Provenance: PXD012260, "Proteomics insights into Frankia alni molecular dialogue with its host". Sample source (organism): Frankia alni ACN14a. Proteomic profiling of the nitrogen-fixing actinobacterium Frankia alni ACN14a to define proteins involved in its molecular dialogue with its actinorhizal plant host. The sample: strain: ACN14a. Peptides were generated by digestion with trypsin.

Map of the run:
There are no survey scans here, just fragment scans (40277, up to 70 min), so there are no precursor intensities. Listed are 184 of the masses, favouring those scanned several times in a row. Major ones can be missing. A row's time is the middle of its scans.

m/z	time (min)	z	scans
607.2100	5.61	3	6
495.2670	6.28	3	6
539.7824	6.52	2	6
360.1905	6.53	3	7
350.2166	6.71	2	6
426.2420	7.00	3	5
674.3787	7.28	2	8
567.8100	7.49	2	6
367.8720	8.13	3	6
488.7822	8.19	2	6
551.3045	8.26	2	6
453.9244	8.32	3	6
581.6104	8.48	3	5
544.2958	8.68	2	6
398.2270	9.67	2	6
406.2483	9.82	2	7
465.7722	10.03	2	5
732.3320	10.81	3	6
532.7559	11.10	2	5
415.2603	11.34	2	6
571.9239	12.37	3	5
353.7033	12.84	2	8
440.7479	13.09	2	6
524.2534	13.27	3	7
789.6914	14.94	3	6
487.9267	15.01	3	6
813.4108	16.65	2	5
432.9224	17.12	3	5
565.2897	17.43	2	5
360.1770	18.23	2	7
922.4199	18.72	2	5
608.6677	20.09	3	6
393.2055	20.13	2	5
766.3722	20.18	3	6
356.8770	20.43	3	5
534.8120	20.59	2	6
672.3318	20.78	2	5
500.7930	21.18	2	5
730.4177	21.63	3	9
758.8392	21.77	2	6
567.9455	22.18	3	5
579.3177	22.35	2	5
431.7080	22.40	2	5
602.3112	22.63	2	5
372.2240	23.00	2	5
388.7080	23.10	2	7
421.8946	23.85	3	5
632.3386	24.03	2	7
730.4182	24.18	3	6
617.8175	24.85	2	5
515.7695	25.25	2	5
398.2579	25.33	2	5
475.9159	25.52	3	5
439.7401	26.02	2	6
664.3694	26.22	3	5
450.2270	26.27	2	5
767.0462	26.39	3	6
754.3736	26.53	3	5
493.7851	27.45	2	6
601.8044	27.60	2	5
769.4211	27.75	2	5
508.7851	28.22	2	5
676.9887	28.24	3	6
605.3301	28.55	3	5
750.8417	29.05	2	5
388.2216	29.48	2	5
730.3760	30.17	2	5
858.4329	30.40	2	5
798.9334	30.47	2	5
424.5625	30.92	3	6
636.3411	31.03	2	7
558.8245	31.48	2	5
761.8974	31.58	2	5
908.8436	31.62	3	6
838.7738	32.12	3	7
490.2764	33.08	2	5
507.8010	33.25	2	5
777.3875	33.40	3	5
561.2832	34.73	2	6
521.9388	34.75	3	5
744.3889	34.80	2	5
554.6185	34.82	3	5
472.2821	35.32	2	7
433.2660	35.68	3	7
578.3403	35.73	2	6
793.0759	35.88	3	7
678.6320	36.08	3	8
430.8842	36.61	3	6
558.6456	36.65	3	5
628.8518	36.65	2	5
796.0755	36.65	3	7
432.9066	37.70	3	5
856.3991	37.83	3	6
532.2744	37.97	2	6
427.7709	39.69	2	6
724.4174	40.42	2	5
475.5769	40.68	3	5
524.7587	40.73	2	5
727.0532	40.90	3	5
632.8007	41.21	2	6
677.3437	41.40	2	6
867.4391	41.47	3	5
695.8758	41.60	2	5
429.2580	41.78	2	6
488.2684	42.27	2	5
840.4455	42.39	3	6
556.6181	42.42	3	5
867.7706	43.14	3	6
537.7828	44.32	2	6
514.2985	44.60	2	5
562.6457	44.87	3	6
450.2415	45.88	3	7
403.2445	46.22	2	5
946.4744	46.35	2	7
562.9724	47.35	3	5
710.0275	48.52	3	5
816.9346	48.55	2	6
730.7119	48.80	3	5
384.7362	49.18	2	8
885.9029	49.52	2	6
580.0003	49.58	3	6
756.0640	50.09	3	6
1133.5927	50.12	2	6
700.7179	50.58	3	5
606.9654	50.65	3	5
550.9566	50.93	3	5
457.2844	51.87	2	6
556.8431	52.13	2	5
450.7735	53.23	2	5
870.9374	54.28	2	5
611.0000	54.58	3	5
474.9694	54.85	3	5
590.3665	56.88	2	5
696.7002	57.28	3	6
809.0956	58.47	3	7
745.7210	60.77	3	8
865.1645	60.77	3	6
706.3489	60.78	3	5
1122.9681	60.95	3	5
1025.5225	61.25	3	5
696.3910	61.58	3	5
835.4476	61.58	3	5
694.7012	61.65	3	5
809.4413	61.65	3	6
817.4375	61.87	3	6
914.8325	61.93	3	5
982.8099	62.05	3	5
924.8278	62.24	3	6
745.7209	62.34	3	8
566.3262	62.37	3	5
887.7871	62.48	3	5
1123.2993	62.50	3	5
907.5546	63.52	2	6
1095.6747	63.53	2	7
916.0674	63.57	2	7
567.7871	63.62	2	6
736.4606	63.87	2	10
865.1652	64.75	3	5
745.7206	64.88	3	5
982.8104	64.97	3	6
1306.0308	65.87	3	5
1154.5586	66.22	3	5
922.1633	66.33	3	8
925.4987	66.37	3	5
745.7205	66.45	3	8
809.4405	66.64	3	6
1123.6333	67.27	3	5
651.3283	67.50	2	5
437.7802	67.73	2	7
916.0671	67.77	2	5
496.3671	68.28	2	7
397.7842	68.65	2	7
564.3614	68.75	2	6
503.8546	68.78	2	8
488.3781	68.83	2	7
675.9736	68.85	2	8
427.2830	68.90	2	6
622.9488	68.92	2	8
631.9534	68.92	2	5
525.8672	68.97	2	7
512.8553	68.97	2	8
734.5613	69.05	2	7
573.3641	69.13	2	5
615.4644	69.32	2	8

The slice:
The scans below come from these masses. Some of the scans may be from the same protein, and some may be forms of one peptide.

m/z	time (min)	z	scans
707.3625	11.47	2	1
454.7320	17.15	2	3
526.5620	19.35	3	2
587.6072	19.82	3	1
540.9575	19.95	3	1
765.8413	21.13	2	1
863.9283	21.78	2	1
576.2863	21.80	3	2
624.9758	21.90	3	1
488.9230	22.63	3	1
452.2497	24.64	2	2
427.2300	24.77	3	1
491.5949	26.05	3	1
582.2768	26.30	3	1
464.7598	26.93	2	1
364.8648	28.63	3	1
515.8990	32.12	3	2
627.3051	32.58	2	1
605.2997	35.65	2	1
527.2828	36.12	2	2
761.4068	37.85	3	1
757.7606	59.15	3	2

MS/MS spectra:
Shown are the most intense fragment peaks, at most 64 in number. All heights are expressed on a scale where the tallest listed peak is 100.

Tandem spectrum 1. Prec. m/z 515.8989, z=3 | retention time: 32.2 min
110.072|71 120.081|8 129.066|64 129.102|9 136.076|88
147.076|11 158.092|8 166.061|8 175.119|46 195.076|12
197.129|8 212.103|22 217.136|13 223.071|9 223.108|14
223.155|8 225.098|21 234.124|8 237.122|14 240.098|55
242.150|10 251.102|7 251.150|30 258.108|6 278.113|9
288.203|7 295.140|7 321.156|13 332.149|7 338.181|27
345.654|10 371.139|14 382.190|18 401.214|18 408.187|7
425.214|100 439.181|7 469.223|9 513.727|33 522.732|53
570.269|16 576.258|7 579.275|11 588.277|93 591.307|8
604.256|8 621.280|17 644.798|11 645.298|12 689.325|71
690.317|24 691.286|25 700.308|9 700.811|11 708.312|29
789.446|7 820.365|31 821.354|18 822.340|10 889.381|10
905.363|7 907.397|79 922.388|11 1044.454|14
Potential peptides:
  EQMLHSMTYSYR | 0.99
Source protein: Large ribosomal subunit protein bL20 (rplT, Q0RFA0)
Marked peaks:
ion	m/z
imm. H	110.072
imm. Y	136.076
y1-NH3	158.092
y1	175.119
YS-CO internal	223.108
LH-CO internal	223.155
HS internal	225.098
b2-H2O	240.098
YS internal	251.102
LH internal	251.150
b2	258.108
y2-NH3	321.156
y2	338.181
b3-H2O	371.139
MLH internal	382.190
y3-NH3	408.187
y3	425.214
MLHS internal	469.223
y8-H2O++	513.727
y8++	522.732
y4-H2O	570.269
y9++	579.275
y4	588.277
b5-H2O	621.280
y10++	644.798
y10++ isotope	645.298
y5	689.325
y11-NH3++	700.308
y11-NH3++ isotope	700.811
b6-H2O	708.312
y6	820.365
y7-H2O	889.381
y7	907.397
y8	1044.454

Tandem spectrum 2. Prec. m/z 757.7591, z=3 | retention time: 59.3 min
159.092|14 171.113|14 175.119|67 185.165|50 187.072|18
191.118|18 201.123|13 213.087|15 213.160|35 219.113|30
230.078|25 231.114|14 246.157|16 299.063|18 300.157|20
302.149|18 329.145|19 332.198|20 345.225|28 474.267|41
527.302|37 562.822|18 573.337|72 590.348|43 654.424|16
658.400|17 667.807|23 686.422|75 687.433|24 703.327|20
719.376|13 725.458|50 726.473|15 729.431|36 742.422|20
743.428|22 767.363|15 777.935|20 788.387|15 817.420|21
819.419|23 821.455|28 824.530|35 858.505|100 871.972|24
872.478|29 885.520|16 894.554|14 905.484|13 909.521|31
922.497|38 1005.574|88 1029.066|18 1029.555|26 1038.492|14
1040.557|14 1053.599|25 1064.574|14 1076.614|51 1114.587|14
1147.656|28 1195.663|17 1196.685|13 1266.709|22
Potential peptides:
  KILADLAVNDAAAFTALVEVAR | 0.99
Source protein: Large ribosomal subunit protein bL20 (rplT, Q0RFA0)
Marked peaks:
ion	m/z
AV internal	171.113
y1	175.119
LV-CO internal	185.165
AD internal	187.072
AF-CO internal	191.118
LV internal	213.160
AF internal	219.113
ND internal	230.078
y2	246.157
LAD internal	300.157
VND internal	329.145
y3	345.225
y4	474.267
b10++	527.302
b11++	562.822
y5	573.337
b6	654.424
y6	686.422
b7	725.458
b8	824.530
y8	858.505
y9	1005.574
b10	1053.599
y10	1076.614
y11	1147.656
b12	1195.663
b13	1266.709

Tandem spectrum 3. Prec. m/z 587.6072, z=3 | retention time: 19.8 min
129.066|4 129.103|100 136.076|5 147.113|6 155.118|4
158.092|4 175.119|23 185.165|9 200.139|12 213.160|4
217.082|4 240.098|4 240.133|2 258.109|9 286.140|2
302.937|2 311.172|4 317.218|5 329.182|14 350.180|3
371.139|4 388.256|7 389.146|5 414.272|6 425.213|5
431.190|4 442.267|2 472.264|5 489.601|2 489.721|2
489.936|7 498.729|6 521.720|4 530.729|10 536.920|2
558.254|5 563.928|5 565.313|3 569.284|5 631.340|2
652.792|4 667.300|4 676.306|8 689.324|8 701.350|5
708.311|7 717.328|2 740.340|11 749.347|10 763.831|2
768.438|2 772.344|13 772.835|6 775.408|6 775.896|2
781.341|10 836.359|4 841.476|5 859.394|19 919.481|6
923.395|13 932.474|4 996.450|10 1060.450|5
Relative to scan 1, the neutral mass is about 215.12 Da heavier. Recurring here: scan 1's y1, y3 and y5.
Potential peptides:
  AKEQMLHSM[Oxidation]TYSYR | 0.99
Source protein: Large ribosomal subunit protein bL20 (rplT, Q0RFA0)
Marked peaks:
ion	m/z
imm. Y	136.076
y1-NH3	158.092
y1	175.119
b2	200.139
b3-H2O	311.172
b3	329.182
EQM-H2O internal	371.139
EQM internal	389.146
y3	425.213
y8-CH4SO++	498.729
y8-H2O++	521.720
y8++	530.729
y13+++	563.928
y10++	652.792
y5	689.324
y11-NH3++	708.311
y12-CH4SO++	749.347
y12-NH3++	772.835
y12++	781.341
y6	836.359
y7-CH4SO	859.394
y7	923.395
y8-CH4SO	996.450
y8	1060.450

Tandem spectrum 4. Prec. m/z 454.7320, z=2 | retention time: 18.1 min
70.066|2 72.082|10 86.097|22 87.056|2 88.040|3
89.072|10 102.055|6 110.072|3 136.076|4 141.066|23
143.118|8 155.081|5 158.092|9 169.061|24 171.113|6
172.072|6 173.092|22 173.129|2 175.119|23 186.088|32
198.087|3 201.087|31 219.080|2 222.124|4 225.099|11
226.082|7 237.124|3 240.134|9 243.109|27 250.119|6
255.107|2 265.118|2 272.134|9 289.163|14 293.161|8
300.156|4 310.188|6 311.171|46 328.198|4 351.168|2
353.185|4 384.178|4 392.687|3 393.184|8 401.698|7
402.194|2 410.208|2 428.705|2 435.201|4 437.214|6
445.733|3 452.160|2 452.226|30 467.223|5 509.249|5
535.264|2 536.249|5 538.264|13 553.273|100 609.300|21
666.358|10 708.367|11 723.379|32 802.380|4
Potential peptides:
  ANGLTYNR | 0.99
Source protein: Large ribosomal subunit protein bL20 (rplT, Q0RFA0)
Marked peaks:
ion	m/z
imm. L/I	86.097
imm. N	87.056
imm. Y	136.076
GL-CO internal	143.118
a2	158.092
b2-NH3	169.061
GL internal	171.113
NG internal	172.072
y1	175.119
b2	186.088
b3-H2O	225.099
b3-NH3	226.082
TY-CO internal	237.124
b3	243.109
TY internal	265.118
y2-NH3	272.134
y2	289.163
y6-H2O++	353.185
y7-H2O++	410.208
y3-NH3	435.201
prec-H2O++	445.733
y3	452.226
y4-H2O	535.264
y4-NH3	536.249
y4	553.273
y5	666.358
y6	723.379
Likely interfering peptide: AEVAAYER (2+), giving b2 201.087, b3 300.156, y3 467.223, y4 538.264, y5 609.300, y6 708.367

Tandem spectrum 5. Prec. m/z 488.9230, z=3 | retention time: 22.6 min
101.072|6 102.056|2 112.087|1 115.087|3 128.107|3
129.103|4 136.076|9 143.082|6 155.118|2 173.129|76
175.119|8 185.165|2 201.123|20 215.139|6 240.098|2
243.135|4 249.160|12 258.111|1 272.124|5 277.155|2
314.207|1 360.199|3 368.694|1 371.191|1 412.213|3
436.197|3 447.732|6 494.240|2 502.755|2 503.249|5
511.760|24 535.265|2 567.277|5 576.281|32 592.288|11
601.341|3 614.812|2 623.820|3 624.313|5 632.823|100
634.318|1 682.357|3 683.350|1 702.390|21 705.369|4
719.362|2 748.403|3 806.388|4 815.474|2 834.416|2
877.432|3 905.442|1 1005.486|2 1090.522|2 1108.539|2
Potential peptides:
  TVLEQASGYRGQR | 0.99
Source protein: Large ribosomal subunit protein bL20 (rplT, Q0RFA0)
Marked peaks:
ion	m/z
imm. Q	101.072
imm. E	102.056
imm. R-NH3	112.087
imm. Y	136.076
a2	173.129
y1	175.119
b2	201.123
LE-CO internal	215.139
EQ-H2O internal	240.098
LE internal	243.135
EQ internal	258.111
b3	314.207
y3	360.199
y6++	368.694
LEQ internal	371.191
y7++	412.213
y8++	447.732
y9-H2O++	502.755
y9-NH3++	503.249
y9++	511.760
y10-H2O++	567.277
y10++	576.281
y11-H2O++	623.820
y11-NH3++	624.313
y11++	632.823
y12++	682.357
y6-NH3	719.362
y7-NH3	806.388
y8-NH3	877.432
y9-NH3	1005.486

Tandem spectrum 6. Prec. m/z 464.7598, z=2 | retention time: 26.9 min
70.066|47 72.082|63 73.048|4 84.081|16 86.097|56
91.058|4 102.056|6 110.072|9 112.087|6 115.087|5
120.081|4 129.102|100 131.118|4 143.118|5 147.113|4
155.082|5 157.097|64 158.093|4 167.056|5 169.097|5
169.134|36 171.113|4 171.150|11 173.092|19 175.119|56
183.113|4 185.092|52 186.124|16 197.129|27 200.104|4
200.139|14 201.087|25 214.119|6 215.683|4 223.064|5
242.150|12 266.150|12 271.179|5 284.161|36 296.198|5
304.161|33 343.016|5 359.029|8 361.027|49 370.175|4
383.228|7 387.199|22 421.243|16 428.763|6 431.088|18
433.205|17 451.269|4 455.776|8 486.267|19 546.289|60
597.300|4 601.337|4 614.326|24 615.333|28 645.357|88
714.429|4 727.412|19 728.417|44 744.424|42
Potential peptides:
  SPVVLEER | 0.99
Source protein: cholesterol 7-desaturase (FRAAL3502, Q0RK15)
Marked peaks:
ion	m/z
imm. P	70.066
imm. V	72.082
imm. L/I	86.097
imm. E	102.056
imm. R-NH3	112.087
a2	157.097
y1-NH3	158.093
PV-CO internal	169.134
y1	175.119
b2	185.092
PV internal	197.129
b3-H2O	266.150
b3	284.161
PVV internal	296.198
y2	304.161
b4	383.228
y7++	421.243
y3	433.205
y4	546.289
y5	645.357
y6	744.424

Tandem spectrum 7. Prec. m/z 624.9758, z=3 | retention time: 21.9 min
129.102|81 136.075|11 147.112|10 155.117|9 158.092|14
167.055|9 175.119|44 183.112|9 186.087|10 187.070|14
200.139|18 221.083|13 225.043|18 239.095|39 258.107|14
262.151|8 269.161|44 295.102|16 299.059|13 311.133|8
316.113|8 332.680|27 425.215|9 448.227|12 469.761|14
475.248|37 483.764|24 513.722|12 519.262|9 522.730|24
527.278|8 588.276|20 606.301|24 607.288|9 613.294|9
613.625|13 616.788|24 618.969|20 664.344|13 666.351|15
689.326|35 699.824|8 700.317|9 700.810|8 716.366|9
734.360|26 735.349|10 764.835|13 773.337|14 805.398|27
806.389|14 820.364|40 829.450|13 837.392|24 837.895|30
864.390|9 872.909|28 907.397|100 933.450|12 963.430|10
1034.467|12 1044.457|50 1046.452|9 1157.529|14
Relative to scan 1, this peptide measures about 327.23 Da heavier. Shared peaks include scan 1's y1, y3, y4, y5, y6, y7, y8 and y8++.
Potential peptides:
  KAKEQMLHSMTYSYR | 0.99
Source protein: Large ribosomal subunit protein bL20 (rplT, Q0RFA0)
Marked peaks:
ion	m/z
imm. Y	136.075
y1-NH3	158.092
y1	175.119
b2-NH3	183.112
b2	200.139
EQ internal	258.107
y3	425.215
b8-NH3++	475.248
b8++	483.764
y8-H2O++	513.722
y8++	522.730
b9++	527.278
y4	588.276
prec-H2O+++	618.969
y5	689.326
y11-H2O++	699.824
y11-NH3++	700.317
b6	716.366
y12-NH3++	764.835
y12++	773.337
y6	820.364
b7	829.450
y13++	837.392
y13++ isotope	837.895
y14-NH3++	864.390
y14++	872.909
y7	907.397
y8	1044.457
y9	1157.529

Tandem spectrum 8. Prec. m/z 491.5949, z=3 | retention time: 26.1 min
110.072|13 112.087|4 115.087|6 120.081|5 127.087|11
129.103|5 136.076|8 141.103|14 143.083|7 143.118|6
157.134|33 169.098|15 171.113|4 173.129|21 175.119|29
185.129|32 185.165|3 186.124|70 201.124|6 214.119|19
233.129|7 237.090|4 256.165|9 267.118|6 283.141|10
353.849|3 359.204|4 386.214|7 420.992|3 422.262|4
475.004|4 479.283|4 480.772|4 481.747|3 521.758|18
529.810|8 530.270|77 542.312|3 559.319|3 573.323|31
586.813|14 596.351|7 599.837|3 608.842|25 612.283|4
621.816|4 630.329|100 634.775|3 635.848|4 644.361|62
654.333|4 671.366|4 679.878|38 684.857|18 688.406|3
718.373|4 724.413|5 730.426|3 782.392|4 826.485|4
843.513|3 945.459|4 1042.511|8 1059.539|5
Potential peptides:
  NVSIPYQERPNR | 0.90
Source protein: cholesterol 7-desaturase (FRAAL3502, Q0RK15)
Marked peaks:
ion	m/z
imm. R-NH3	112.087
imm. Y	136.076
SI-CO internal	173.129
y1	175.119
a2	186.124
SI internal	201.124
b2	214.119
b3-H2O	283.141
y3	386.214
y7++	481.747
y8-NH3++	521.758
y8++	530.270
y4	542.312
y9++	586.813
y10-NH3++	621.816
y10++	630.329
y5-NH3	654.333
y5	671.366
y6-NH3	782.392
y7-NH3	945.459
y8-NH3	1042.511
y8	1059.539

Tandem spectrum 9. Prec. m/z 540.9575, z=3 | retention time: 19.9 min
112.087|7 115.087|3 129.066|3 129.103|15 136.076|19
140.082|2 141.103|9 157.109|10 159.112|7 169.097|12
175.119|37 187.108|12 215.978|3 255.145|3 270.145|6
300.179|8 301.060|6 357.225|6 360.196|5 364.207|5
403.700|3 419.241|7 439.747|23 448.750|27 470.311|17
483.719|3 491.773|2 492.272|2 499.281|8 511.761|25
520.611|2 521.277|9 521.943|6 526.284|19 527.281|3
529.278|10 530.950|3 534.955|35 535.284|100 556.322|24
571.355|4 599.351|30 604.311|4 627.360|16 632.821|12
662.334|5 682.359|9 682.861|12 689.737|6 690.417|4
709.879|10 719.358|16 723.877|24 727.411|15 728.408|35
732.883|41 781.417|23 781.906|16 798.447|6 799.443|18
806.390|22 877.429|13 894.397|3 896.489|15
Compared with scan 5, this peptide measures about 156.10 Da heavier. The peaks in common include scan 5's y1, y3, y9++, y11++ and y12++. Shifted by that mass: that scan's b2 to 357.225 (b3 here), b3 to 470.311 (b4 here).
Potential peptides:
  RTVLEQASGYRGQR | 0.99
Source protein: Large ribosomal subunit protein bL20 (rplT, Q0RFA0)
Marked peaks:
ion	m/z
imm. R-NH3	112.087
imm. Y	136.076
y1-H2O	157.109
y1	175.119
b5++	300.179
b3	357.225
y3	360.196
b6++	364.207
y7-NH3++	403.700
b4	470.311
y9++	511.761
prec-H2O+++	534.955
prec-NH3+++	535.284
a5	571.355
b5	599.351
y11++	632.821
y5-NH3	662.334
y12++	682.359
y12++ isotope	682.861
y6-NH3	719.358
b13++	723.877
b6	727.411
y13++	732.883
b7-NH3	781.417
b7	798.447
y7-NH3	806.390
y8-NH3	877.429
Likely interfering peptide: VSPATAGPQVR (2+), giving b2 187.108, b6 527.281, y5 556.322, y6 627.360, y7 728.408, y8 799.443, y9 896.489

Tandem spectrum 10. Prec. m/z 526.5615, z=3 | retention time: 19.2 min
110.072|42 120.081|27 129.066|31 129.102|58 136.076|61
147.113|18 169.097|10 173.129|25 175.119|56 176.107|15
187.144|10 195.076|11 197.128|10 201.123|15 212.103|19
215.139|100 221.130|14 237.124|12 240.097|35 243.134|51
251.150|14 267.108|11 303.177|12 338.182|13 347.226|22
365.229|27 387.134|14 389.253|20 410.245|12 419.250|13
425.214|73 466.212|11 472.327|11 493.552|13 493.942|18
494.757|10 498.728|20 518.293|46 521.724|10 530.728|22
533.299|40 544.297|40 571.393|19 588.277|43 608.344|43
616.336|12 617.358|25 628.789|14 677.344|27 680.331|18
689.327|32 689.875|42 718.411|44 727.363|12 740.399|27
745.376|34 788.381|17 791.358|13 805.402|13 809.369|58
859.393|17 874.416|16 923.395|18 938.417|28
Relative to scan 1, this peptide measures about 31.99 Da heavier. The peaks in common include scan 1's y1, y2, y3, y4 and y5.
Potential peptides:
  EQM[Oxidation]LHSM[Oxidation]TYSYR | 0.99
Source protein: Large ribosomal subunit protein bL20 (rplT, Q0RFA0)
Marked peaks:
ion	m/z
imm. H	110.072
imm. Y	136.076
y1	175.119
b2-H2O	240.097
y2	338.182
b3-H2O	387.134
y3	425.214
y8-CH4SO++	498.728
y8-H2O++	521.724
y8++	530.728
y4	588.277
y5	689.327
y7-CH4SO	859.393
y7	923.395

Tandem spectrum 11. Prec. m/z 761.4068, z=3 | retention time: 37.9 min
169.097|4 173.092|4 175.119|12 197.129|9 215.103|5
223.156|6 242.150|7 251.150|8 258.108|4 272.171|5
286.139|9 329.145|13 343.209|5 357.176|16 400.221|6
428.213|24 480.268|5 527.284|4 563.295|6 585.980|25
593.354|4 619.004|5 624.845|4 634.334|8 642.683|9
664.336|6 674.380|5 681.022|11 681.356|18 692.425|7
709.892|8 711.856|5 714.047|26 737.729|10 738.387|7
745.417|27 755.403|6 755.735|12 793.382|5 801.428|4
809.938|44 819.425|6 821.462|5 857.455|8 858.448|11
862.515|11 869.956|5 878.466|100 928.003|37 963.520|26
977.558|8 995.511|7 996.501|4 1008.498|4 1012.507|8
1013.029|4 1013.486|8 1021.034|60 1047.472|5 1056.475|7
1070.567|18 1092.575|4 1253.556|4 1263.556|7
Potential peptides:
  AAVDAVHEAAVRDGVEVLHAPR | 0.99
Source protein: Glyoxalase family protein (FRAAL1293, Q0RR68)
Marked peaks:
ion	m/z
AP internal	169.097
y1	175.119
VD internal	215.103
LH-CO internal	223.156
b3	242.150
LH internal	251.150
y2	272.171
AVD internal	286.139
y3	343.209
b4	357.176
a5	400.221
b5	428.213
y4	480.268
b6	527.284
y5	593.354
y11++	624.845
b7	664.336
y12++	674.380
y19+++	681.022
y19+++ isotope	681.356
y6	692.425
y13++	709.892
y20+++	714.047
y21+++	737.729
y14++	745.417
prec-H2O+++	755.403
prec-NH3+++	755.735
b8	793.382
y15-NH3++	801.428
y15++	809.938
y7	821.462
y16-NH3++	869.956
y16++	878.466
y17++	928.003
y18++	963.520
y9	977.558
y19++	1021.034
y20++	1070.567
y10	1092.575

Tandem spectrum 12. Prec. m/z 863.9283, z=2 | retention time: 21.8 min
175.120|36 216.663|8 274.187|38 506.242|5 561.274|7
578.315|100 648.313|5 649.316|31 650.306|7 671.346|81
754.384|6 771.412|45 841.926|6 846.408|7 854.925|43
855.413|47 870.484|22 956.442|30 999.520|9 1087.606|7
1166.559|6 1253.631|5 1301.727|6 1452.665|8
Potential peptides:
  AAQDADREVPISGANGR | 0.99
Source protein: Oxidoreductase (FRAAL0422, Q0RTK1)
Marked peaks:
ion	m/z
y1	175.120
y6	561.274
y11++	578.315
y13++	671.346
y8-NH3	754.384
y8	771.412
prec-H2O++	854.925
prec-NH3++	855.413
y9	870.484
b9	956.442
y10	999.520

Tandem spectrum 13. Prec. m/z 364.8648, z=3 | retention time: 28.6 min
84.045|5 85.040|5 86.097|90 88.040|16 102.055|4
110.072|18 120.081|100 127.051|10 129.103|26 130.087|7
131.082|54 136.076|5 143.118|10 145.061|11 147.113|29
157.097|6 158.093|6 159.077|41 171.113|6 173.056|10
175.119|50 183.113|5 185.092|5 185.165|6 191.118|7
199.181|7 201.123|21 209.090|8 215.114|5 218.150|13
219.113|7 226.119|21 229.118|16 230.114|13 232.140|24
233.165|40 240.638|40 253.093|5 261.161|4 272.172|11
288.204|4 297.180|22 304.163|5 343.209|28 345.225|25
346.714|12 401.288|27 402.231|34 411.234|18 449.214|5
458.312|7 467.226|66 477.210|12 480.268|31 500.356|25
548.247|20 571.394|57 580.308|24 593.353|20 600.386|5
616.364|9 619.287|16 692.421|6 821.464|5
Relative to scan 11, the neutral mass is about 1189.63 Da lighter. Recurring here: that scan's y1, y2, y3, y4, y5, y6 and y7.
Potential peptides:
  DGVEVLHAPR | 0.99
Source protein: Glyoxalase family protein (FRAAL1293, Q0RR68)
Marked peaks:
ion	m/z
imm. E-H2O	84.045
imm. L/I	86.097
a1	88.040
imm. E	102.055
imm. H	110.072
a2	145.061
y1-NH3	158.093
b2	173.056
y1	175.119
y4++	240.638
y2	272.172
y5++	297.180
y3	343.209
y6++	346.714
y7-H2O++	402.231
y7++	411.234
y4	480.268
y5	593.353
y6	692.421
y7	821.464

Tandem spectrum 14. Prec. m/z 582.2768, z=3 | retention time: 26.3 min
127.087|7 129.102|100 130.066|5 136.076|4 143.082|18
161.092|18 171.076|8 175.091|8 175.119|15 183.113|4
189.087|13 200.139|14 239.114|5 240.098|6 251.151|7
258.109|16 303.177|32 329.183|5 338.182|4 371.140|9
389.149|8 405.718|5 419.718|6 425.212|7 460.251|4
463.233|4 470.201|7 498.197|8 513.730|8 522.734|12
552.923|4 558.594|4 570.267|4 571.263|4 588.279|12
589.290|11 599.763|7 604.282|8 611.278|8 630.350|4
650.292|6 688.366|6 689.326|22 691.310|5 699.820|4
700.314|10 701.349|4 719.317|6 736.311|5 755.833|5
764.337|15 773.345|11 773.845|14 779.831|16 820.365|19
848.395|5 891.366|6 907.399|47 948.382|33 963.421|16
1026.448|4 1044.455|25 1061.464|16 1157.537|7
Compared with scan 3, this peptide measures about 15.99 Da lighter. Shared peaks include scan 3's b2, b3, y1, y3 and y5. Shifted by that mass, divided by the ion's charge: that scan's y6 to 820.365, y7 to 907.399, y8 to 1044.455, y8++ to 522.734, y12++ to 773.345.
Potential peptides:
  AKEQMLHSMTYSYR | 0.99
Source protein: Large ribosomal subunit protein bL20 (rplT, Q0RFA0)
Marked peaks:
ion	m/z
imm. Y	136.076
y1	175.119
b2-NH3	183.113
b2	200.139
b3	329.183
y2	338.182
EQM-H2O internal	371.140
EQM internal	389.149
b7++	419.718
y3	425.212
b8++	463.233
y8-H2O++	513.730
y8++	522.734
y13+++	558.594
b5-H2O	570.267
b5-NH3	571.263
b5	588.279
y5	689.326
y11-H2O++	699.820
y11-NH3++	700.314
y12-H2O++	764.337
y12++	773.345
y12++ isotope	773.845
y6	820.365
y7	907.399
y8-H2O	1026.448
y8	1044.455
b10	1157.537

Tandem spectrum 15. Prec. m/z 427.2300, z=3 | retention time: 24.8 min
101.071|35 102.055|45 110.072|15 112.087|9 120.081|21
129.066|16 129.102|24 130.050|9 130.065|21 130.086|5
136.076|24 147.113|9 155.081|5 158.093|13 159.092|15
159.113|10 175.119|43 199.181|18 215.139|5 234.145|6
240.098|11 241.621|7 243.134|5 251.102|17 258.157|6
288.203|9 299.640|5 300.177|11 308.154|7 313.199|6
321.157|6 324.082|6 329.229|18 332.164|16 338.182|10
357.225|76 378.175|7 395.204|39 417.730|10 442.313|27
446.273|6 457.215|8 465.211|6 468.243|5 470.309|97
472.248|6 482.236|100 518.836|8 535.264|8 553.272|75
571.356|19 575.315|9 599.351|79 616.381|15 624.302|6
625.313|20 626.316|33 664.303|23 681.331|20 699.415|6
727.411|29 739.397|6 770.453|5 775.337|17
Compared with scan 9, the neutral mass is about 341.18 Da lighter. Recurring here: scan 9's b3, b4, b5, b5++, b6 and y1.
Potential peptides:
  RTVLEQASGYR | 0.99
Source protein: Large ribosomal subunit protein bL20 (rplT, Q0RFA0)
Marked peaks:
ion	m/z
imm. Q	101.071
imm. E	102.055
imm. R-NH3	112.087
imm. Y	136.076
y1-NH3	158.093
y1	175.119
LE-CO internal	215.139
y4++	241.621
LE internal	243.134
b2	258.157
b5++	300.177
y2-NH3	321.157
a3	329.229
y6-H2O++	332.164
y2	338.182
b3	357.225
y3-NH3	378.175
y3	395.204
a4	442.313
y4-NH3	465.211
b4	470.309
y4	482.236
y5-H2O	535.264
y5	553.272
a5	571.356
b5	599.351
y6-NH3	664.303
y6	681.331
a6	699.415
b6	727.411

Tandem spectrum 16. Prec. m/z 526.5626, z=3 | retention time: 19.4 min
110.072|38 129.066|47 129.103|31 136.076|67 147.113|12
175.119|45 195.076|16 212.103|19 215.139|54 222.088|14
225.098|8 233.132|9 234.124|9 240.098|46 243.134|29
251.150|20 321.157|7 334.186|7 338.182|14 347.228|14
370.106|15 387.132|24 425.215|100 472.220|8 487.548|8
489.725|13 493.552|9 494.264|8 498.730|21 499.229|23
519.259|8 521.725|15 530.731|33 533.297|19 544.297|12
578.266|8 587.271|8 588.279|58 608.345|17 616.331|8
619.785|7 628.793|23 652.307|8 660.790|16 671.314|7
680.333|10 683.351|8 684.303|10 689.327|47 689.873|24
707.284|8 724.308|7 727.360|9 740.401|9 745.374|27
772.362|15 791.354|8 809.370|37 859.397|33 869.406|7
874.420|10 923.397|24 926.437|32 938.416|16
The same precursor as scan 10 and at about the same time. Shared peaks include that scan's y1, y2, y3, y4, y5, y7 and y8++.
Potential peptides:
  EQM[Oxidation]LHSM[Oxidation]TYSYR | 0.99
Source protein: Large ribosomal subunit protein bL20 (rplT, Q0RFA0)
Marked peaks:
ion	m/z
imm. H	110.072
imm. Y	136.076
y1	175.119
HS internal	225.098
b2-H2O	240.098
LH internal	251.150
y2-NH3	321.157
y2	338.182
b3-H2O	387.132
y3	425.215
y8-CH4SO++	498.730
y8-CH4SO++ isotope	499.229
y8-H2O++	521.725
y8++	530.731
y9-H2O++	578.266
y9++	587.271
y4	588.279
y10-CH4SO++	628.793
y10++	660.790
y5-H2O	671.314
y5	689.327
b6-H2O	724.308
y6-CH4SO	772.362
y7-CH4SO	859.397
y7	923.397

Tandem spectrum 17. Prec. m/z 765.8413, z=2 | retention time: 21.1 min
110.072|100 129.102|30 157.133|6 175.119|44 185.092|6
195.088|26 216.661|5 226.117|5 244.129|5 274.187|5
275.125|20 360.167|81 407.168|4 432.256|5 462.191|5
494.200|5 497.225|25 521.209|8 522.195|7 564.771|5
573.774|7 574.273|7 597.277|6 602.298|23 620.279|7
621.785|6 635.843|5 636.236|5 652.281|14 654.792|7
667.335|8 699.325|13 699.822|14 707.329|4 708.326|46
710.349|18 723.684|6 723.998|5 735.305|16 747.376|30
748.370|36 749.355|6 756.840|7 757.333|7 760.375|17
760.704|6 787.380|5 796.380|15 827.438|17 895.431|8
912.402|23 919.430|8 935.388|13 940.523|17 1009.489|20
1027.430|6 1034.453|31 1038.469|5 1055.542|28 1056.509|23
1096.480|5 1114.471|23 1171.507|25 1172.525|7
Potential peptides:
  DPDGHNVEAVHHGF | 0.99
Source protein: Glyoxalase family protein (FRAAL1293, Q0RR68)
Marked peaks:
ion	m/z
imm. H	110.072
a2	185.092
GH internal	195.088
HH internal	275.125
y3	360.167
PDGH internal	407.168
a5	494.200
y4	497.225
PDGHN internal	521.209
b5	522.195
y10-H2O++	564.771
y10++	573.774
y10++ isotope	574.273
y11++	602.298
PDGHNV internal	620.279
b6	636.236
b12++	654.792
y6	667.335
y13-H2O++	699.325
y13-NH3++	699.822
y13++	708.326
b7	735.305
prec-H2O++	756.840
prec-NH3++	757.333
y7	796.380
y8	895.431
b9	935.388
y9	1009.489
b10	1034.453
b11	1171.507

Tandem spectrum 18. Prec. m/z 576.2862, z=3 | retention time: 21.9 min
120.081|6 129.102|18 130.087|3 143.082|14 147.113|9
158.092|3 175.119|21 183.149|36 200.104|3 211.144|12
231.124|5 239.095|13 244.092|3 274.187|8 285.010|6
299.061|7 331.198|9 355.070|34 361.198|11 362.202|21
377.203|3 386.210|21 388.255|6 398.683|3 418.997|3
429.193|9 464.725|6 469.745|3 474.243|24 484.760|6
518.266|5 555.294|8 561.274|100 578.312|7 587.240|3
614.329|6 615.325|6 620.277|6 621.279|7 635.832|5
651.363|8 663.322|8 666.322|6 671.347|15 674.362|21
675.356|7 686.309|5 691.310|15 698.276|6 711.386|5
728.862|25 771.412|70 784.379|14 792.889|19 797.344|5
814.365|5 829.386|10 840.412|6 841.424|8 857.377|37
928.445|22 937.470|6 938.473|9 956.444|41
Same neutral mass as scan 12, in a different charge state and at about the same time. The peaks in common include scan 12's b9, y1, y6, y8, y11++ and y13++.
Potential peptides:
  AAQDADREVPISGANGR | 0.99
Source protein: Oxidoreductase (FRAAL0422, Q0RTK1)
Marked peaks:
ion	m/z
b2	143.082
y1-NH3	158.092
y1	175.119
PI-CO internal	183.149
AQ internal	200.104
PI internal	211.144
QD internal	244.092
y8-H2O++	377.203
y8++	386.210
b8++	429.193
y5	474.243
y6	561.274
y11++	578.312
y12++	635.832
y13++	671.347
y7	674.362
y14++	728.862
y8	771.412
y15-NH3++	784.379
y15++	792.889
a8	829.386
b8	857.377
a9	928.445
b9	956.444

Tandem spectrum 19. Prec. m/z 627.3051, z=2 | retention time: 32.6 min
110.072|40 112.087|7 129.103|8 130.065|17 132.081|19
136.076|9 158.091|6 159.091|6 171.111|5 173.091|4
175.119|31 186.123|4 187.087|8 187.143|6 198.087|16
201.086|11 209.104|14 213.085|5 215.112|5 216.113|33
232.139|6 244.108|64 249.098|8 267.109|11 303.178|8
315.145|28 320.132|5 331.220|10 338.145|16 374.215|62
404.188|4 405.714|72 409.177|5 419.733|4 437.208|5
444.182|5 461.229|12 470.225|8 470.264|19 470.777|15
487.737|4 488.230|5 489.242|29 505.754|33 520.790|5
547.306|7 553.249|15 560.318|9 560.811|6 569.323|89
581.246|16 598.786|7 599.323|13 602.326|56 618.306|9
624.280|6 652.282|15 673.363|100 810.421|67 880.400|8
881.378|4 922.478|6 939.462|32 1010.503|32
Potential peptides:
  GWAEHALDAAGR | 0.99
Source protein: cholesterol 7-desaturase (FRAAL3502, Q0RK15)
Marked peaks:
ion	m/z
imm. H	110.072
imm. R-NH3	112.087
y1-NH3	158.091
imm. W	159.091
AE-CO internal	173.091
y1	175.119
AE internal	201.086
HA internal	209.104
y2-NH3	215.112
a2	216.113
y2	232.139
b2	244.108
EH-H2O internal	249.098
EH internal	267.109
y3	303.178
b3	315.145
AEH internal	338.145
y4	374.215
y8++	405.714
y9-H2O++	461.229
y5	489.242
y10++	505.754
a5	553.249
b5	581.246
y6	602.326
b6	652.282
y7	673.363
y8	810.421
b8	880.400
y9	939.462
y10	1010.503

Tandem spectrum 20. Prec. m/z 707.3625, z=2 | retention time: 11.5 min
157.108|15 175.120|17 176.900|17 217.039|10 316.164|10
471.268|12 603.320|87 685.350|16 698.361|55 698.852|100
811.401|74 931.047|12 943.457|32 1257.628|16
Potential peptides:
  RTAAAPQDAAGAASR | 0.90
Source protein: cholesterol 7-desaturase (FRAAL3502, Q0RK15)
Marked peaks:
ion	m/z
y1-H2O	157.108
y1	175.120
y3-NH3	316.164
b5	471.268
y7	603.320
prec-H2O++	698.361
prec-NH3++	698.852
b8	811.401
y10	943.457
y14	1257.628

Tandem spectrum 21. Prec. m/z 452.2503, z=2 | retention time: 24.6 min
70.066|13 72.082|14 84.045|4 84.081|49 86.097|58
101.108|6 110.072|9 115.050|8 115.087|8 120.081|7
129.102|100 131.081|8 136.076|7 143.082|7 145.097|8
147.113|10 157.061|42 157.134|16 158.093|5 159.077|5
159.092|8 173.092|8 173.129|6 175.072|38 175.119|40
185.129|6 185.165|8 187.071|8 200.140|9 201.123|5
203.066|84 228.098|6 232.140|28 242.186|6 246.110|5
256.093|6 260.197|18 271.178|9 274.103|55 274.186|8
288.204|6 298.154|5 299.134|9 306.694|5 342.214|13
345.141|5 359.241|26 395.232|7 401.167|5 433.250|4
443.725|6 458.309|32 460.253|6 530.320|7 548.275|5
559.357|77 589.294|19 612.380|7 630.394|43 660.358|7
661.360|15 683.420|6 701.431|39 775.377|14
Potential peptides:
  SDAATVALR | 0.99
Source protein: Oxidoreductase (FRAAL0422, Q0RTK1)
Marked peaks:
ion	m/z
imm. V	72.082
imm. L/I	86.097
AA-CO internal	115.087
AA internal	143.082
AT-CO internal	145.097
AL-CO internal	157.134
y1-NH3	158.093
DA-CO internal	159.077
AT internal	173.092
TV-CO internal	173.129
a2	175.072
y1	175.119
AL internal	185.129
DA internal	187.071
TV internal	201.123
b2	203.066
a3	246.110
b3-H2O	256.093
y2-NH3	271.178
b3	274.103
y2	288.204
y6-H2O++	306.694
y3-NH3	342.214
b4	345.141
y3	359.241
y4	458.309
y5	559.357
y6-H2O	612.380
y6	630.394
y7-H2O	683.420
y7	701.431

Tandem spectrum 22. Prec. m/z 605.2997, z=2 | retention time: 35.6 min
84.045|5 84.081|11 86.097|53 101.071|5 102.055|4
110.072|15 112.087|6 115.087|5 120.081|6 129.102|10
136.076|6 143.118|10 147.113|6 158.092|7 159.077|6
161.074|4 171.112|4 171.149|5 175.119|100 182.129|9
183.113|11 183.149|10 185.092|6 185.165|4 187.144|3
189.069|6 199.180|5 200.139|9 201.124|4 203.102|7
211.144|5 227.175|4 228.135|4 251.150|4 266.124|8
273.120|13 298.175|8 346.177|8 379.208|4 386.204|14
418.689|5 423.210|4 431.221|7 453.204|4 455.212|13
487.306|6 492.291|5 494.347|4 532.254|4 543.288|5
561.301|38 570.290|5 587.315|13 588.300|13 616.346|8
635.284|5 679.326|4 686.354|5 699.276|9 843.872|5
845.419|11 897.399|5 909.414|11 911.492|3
Potential peptides: no reliable match

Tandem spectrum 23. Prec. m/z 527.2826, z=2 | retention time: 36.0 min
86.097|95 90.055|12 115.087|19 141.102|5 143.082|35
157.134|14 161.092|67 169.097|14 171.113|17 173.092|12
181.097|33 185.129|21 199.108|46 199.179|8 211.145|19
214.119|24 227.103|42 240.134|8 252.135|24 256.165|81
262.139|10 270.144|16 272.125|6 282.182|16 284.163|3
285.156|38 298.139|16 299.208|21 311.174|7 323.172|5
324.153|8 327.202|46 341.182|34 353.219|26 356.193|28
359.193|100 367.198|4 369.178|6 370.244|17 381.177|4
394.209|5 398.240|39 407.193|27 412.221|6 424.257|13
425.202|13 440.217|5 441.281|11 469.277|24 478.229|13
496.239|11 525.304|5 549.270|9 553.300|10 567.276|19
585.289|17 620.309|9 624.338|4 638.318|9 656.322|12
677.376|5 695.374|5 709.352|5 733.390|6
Potential peptides:
  AALAAAPEPTAA | 0.99
Source protein: Large ribosomal subunit protein bL20 (rplT, Q0RFA0)
Marked peaks:
ion	m/z
imm. L/I	86.097
y1	90.055
a2	115.087
AP-CO internal	141.102
b2	143.082
AL-CO internal	157.134
y2	161.092
AP internal	169.097
PT-CO internal	171.113
TA internal	173.092
PT-H2O internal	181.097
AL internal	185.129
PT internal	199.108
AAA internal	214.119
PE internal	227.103
AAP internal	240.134
PTA-H2O internal	252.135
b3	256.165
y3	262.139
PTA internal	270.144
APE internal	298.139
a4	299.208
AAAP internal	311.174
PEP internal	324.153
b4	327.202
y4-H2O	341.182
y4	359.193
AAPE internal	369.178
a5	370.244
b5	398.240
PEPT internal	425.202
a6	441.281
b6	469.277
PEPTA internal	496.239
y6-H2O	567.276
y6	585.289
y7-H2O	638.318
y7	656.322
b8	695.374
y8-H2O	709.352

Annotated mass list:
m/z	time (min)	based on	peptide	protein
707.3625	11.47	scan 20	RTAAAPQDAAGAASR	cholesterol 7-desaturase (Q0RK15)
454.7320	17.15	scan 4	ANGLTYNR	rplT
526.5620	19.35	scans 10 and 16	EQM[Oxidation]LHSM[Oxidation]TYSYR	rplT
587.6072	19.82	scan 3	AKEQMLHSM[Oxidation]TYSYR	rplT
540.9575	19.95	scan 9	RTVLEQASGYRGQR	rplT
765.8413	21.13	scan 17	DPDGHNVEAVHHGF	Glyoxalase family protein (Q0RR68)
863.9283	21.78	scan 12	AAQDADREVPISGANGR	Oxidoreductase (Q0RTK1)
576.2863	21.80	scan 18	AAQDADREVPISGANGR	Oxidoreductase (Q0RTK1)
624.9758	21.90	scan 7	KAKEQMLHSMTYSYR	rplT
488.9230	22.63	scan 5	TVLEQASGYRGQR	rplT
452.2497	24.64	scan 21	SDAATVALR	Oxidoreductase (Q0RTK1)
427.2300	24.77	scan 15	RTVLEQASGYR	rplT
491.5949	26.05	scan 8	NVSIPYQERPNR	cholesterol 7-desaturase (Q0RK15)
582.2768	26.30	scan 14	AKEQMLHSMTYSYR	rplT
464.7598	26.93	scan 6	SPVVLEER	cholesterol 7-desaturase (Q0RK15)
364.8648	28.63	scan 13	DGVEVLHAPR	Glyoxalase family protein (Q0RR68)
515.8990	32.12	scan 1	EQMLHSMTYSYR	rplT
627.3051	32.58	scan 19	GWAEHALDAAGR	cholesterol 7-desaturase (Q0RK15)
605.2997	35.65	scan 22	no label	-
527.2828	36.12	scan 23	AALAAAPEPTAA	rplT
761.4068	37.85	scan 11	AAVDAVHEAAVRDGVEVLHAPR	Glyoxalase family protein (Q0RR68)
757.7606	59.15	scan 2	KILADLAVNDAAAFTALVEVAR	rplT

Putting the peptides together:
- Scans 1, 2, 3, 4, 5, 7, 9, 10, 14, 15, 16 and 23: 9 peptides of Large ribosomal subunit protein bL20 (rplT, Q0RFA0). These scans cover residues 15-28, 34-48, 71-78 and 93-126 of its 126 residues.
- Scans 6, 8, 19 and 20: 4 peptides of cholesterol 7-desaturase (FRAAL3502, Q0RK15). These scans cover residues 87-98, 184-191, 206-217 and 340-354 of its 354 residues.
- Scans 11, 13 and 17: 3 peptides of Glyoxalase family protein (FRAAL1293, Q0RR68). These scans cover residues 76-97 and 113-126 of its 126 residues.
- Scans 12, 18 and 21: 2 peptides of Oxidoreductase (FRAAL0422, Q0RTK1). These scans cover residues 33-41 and 133-149 of its 311 residues.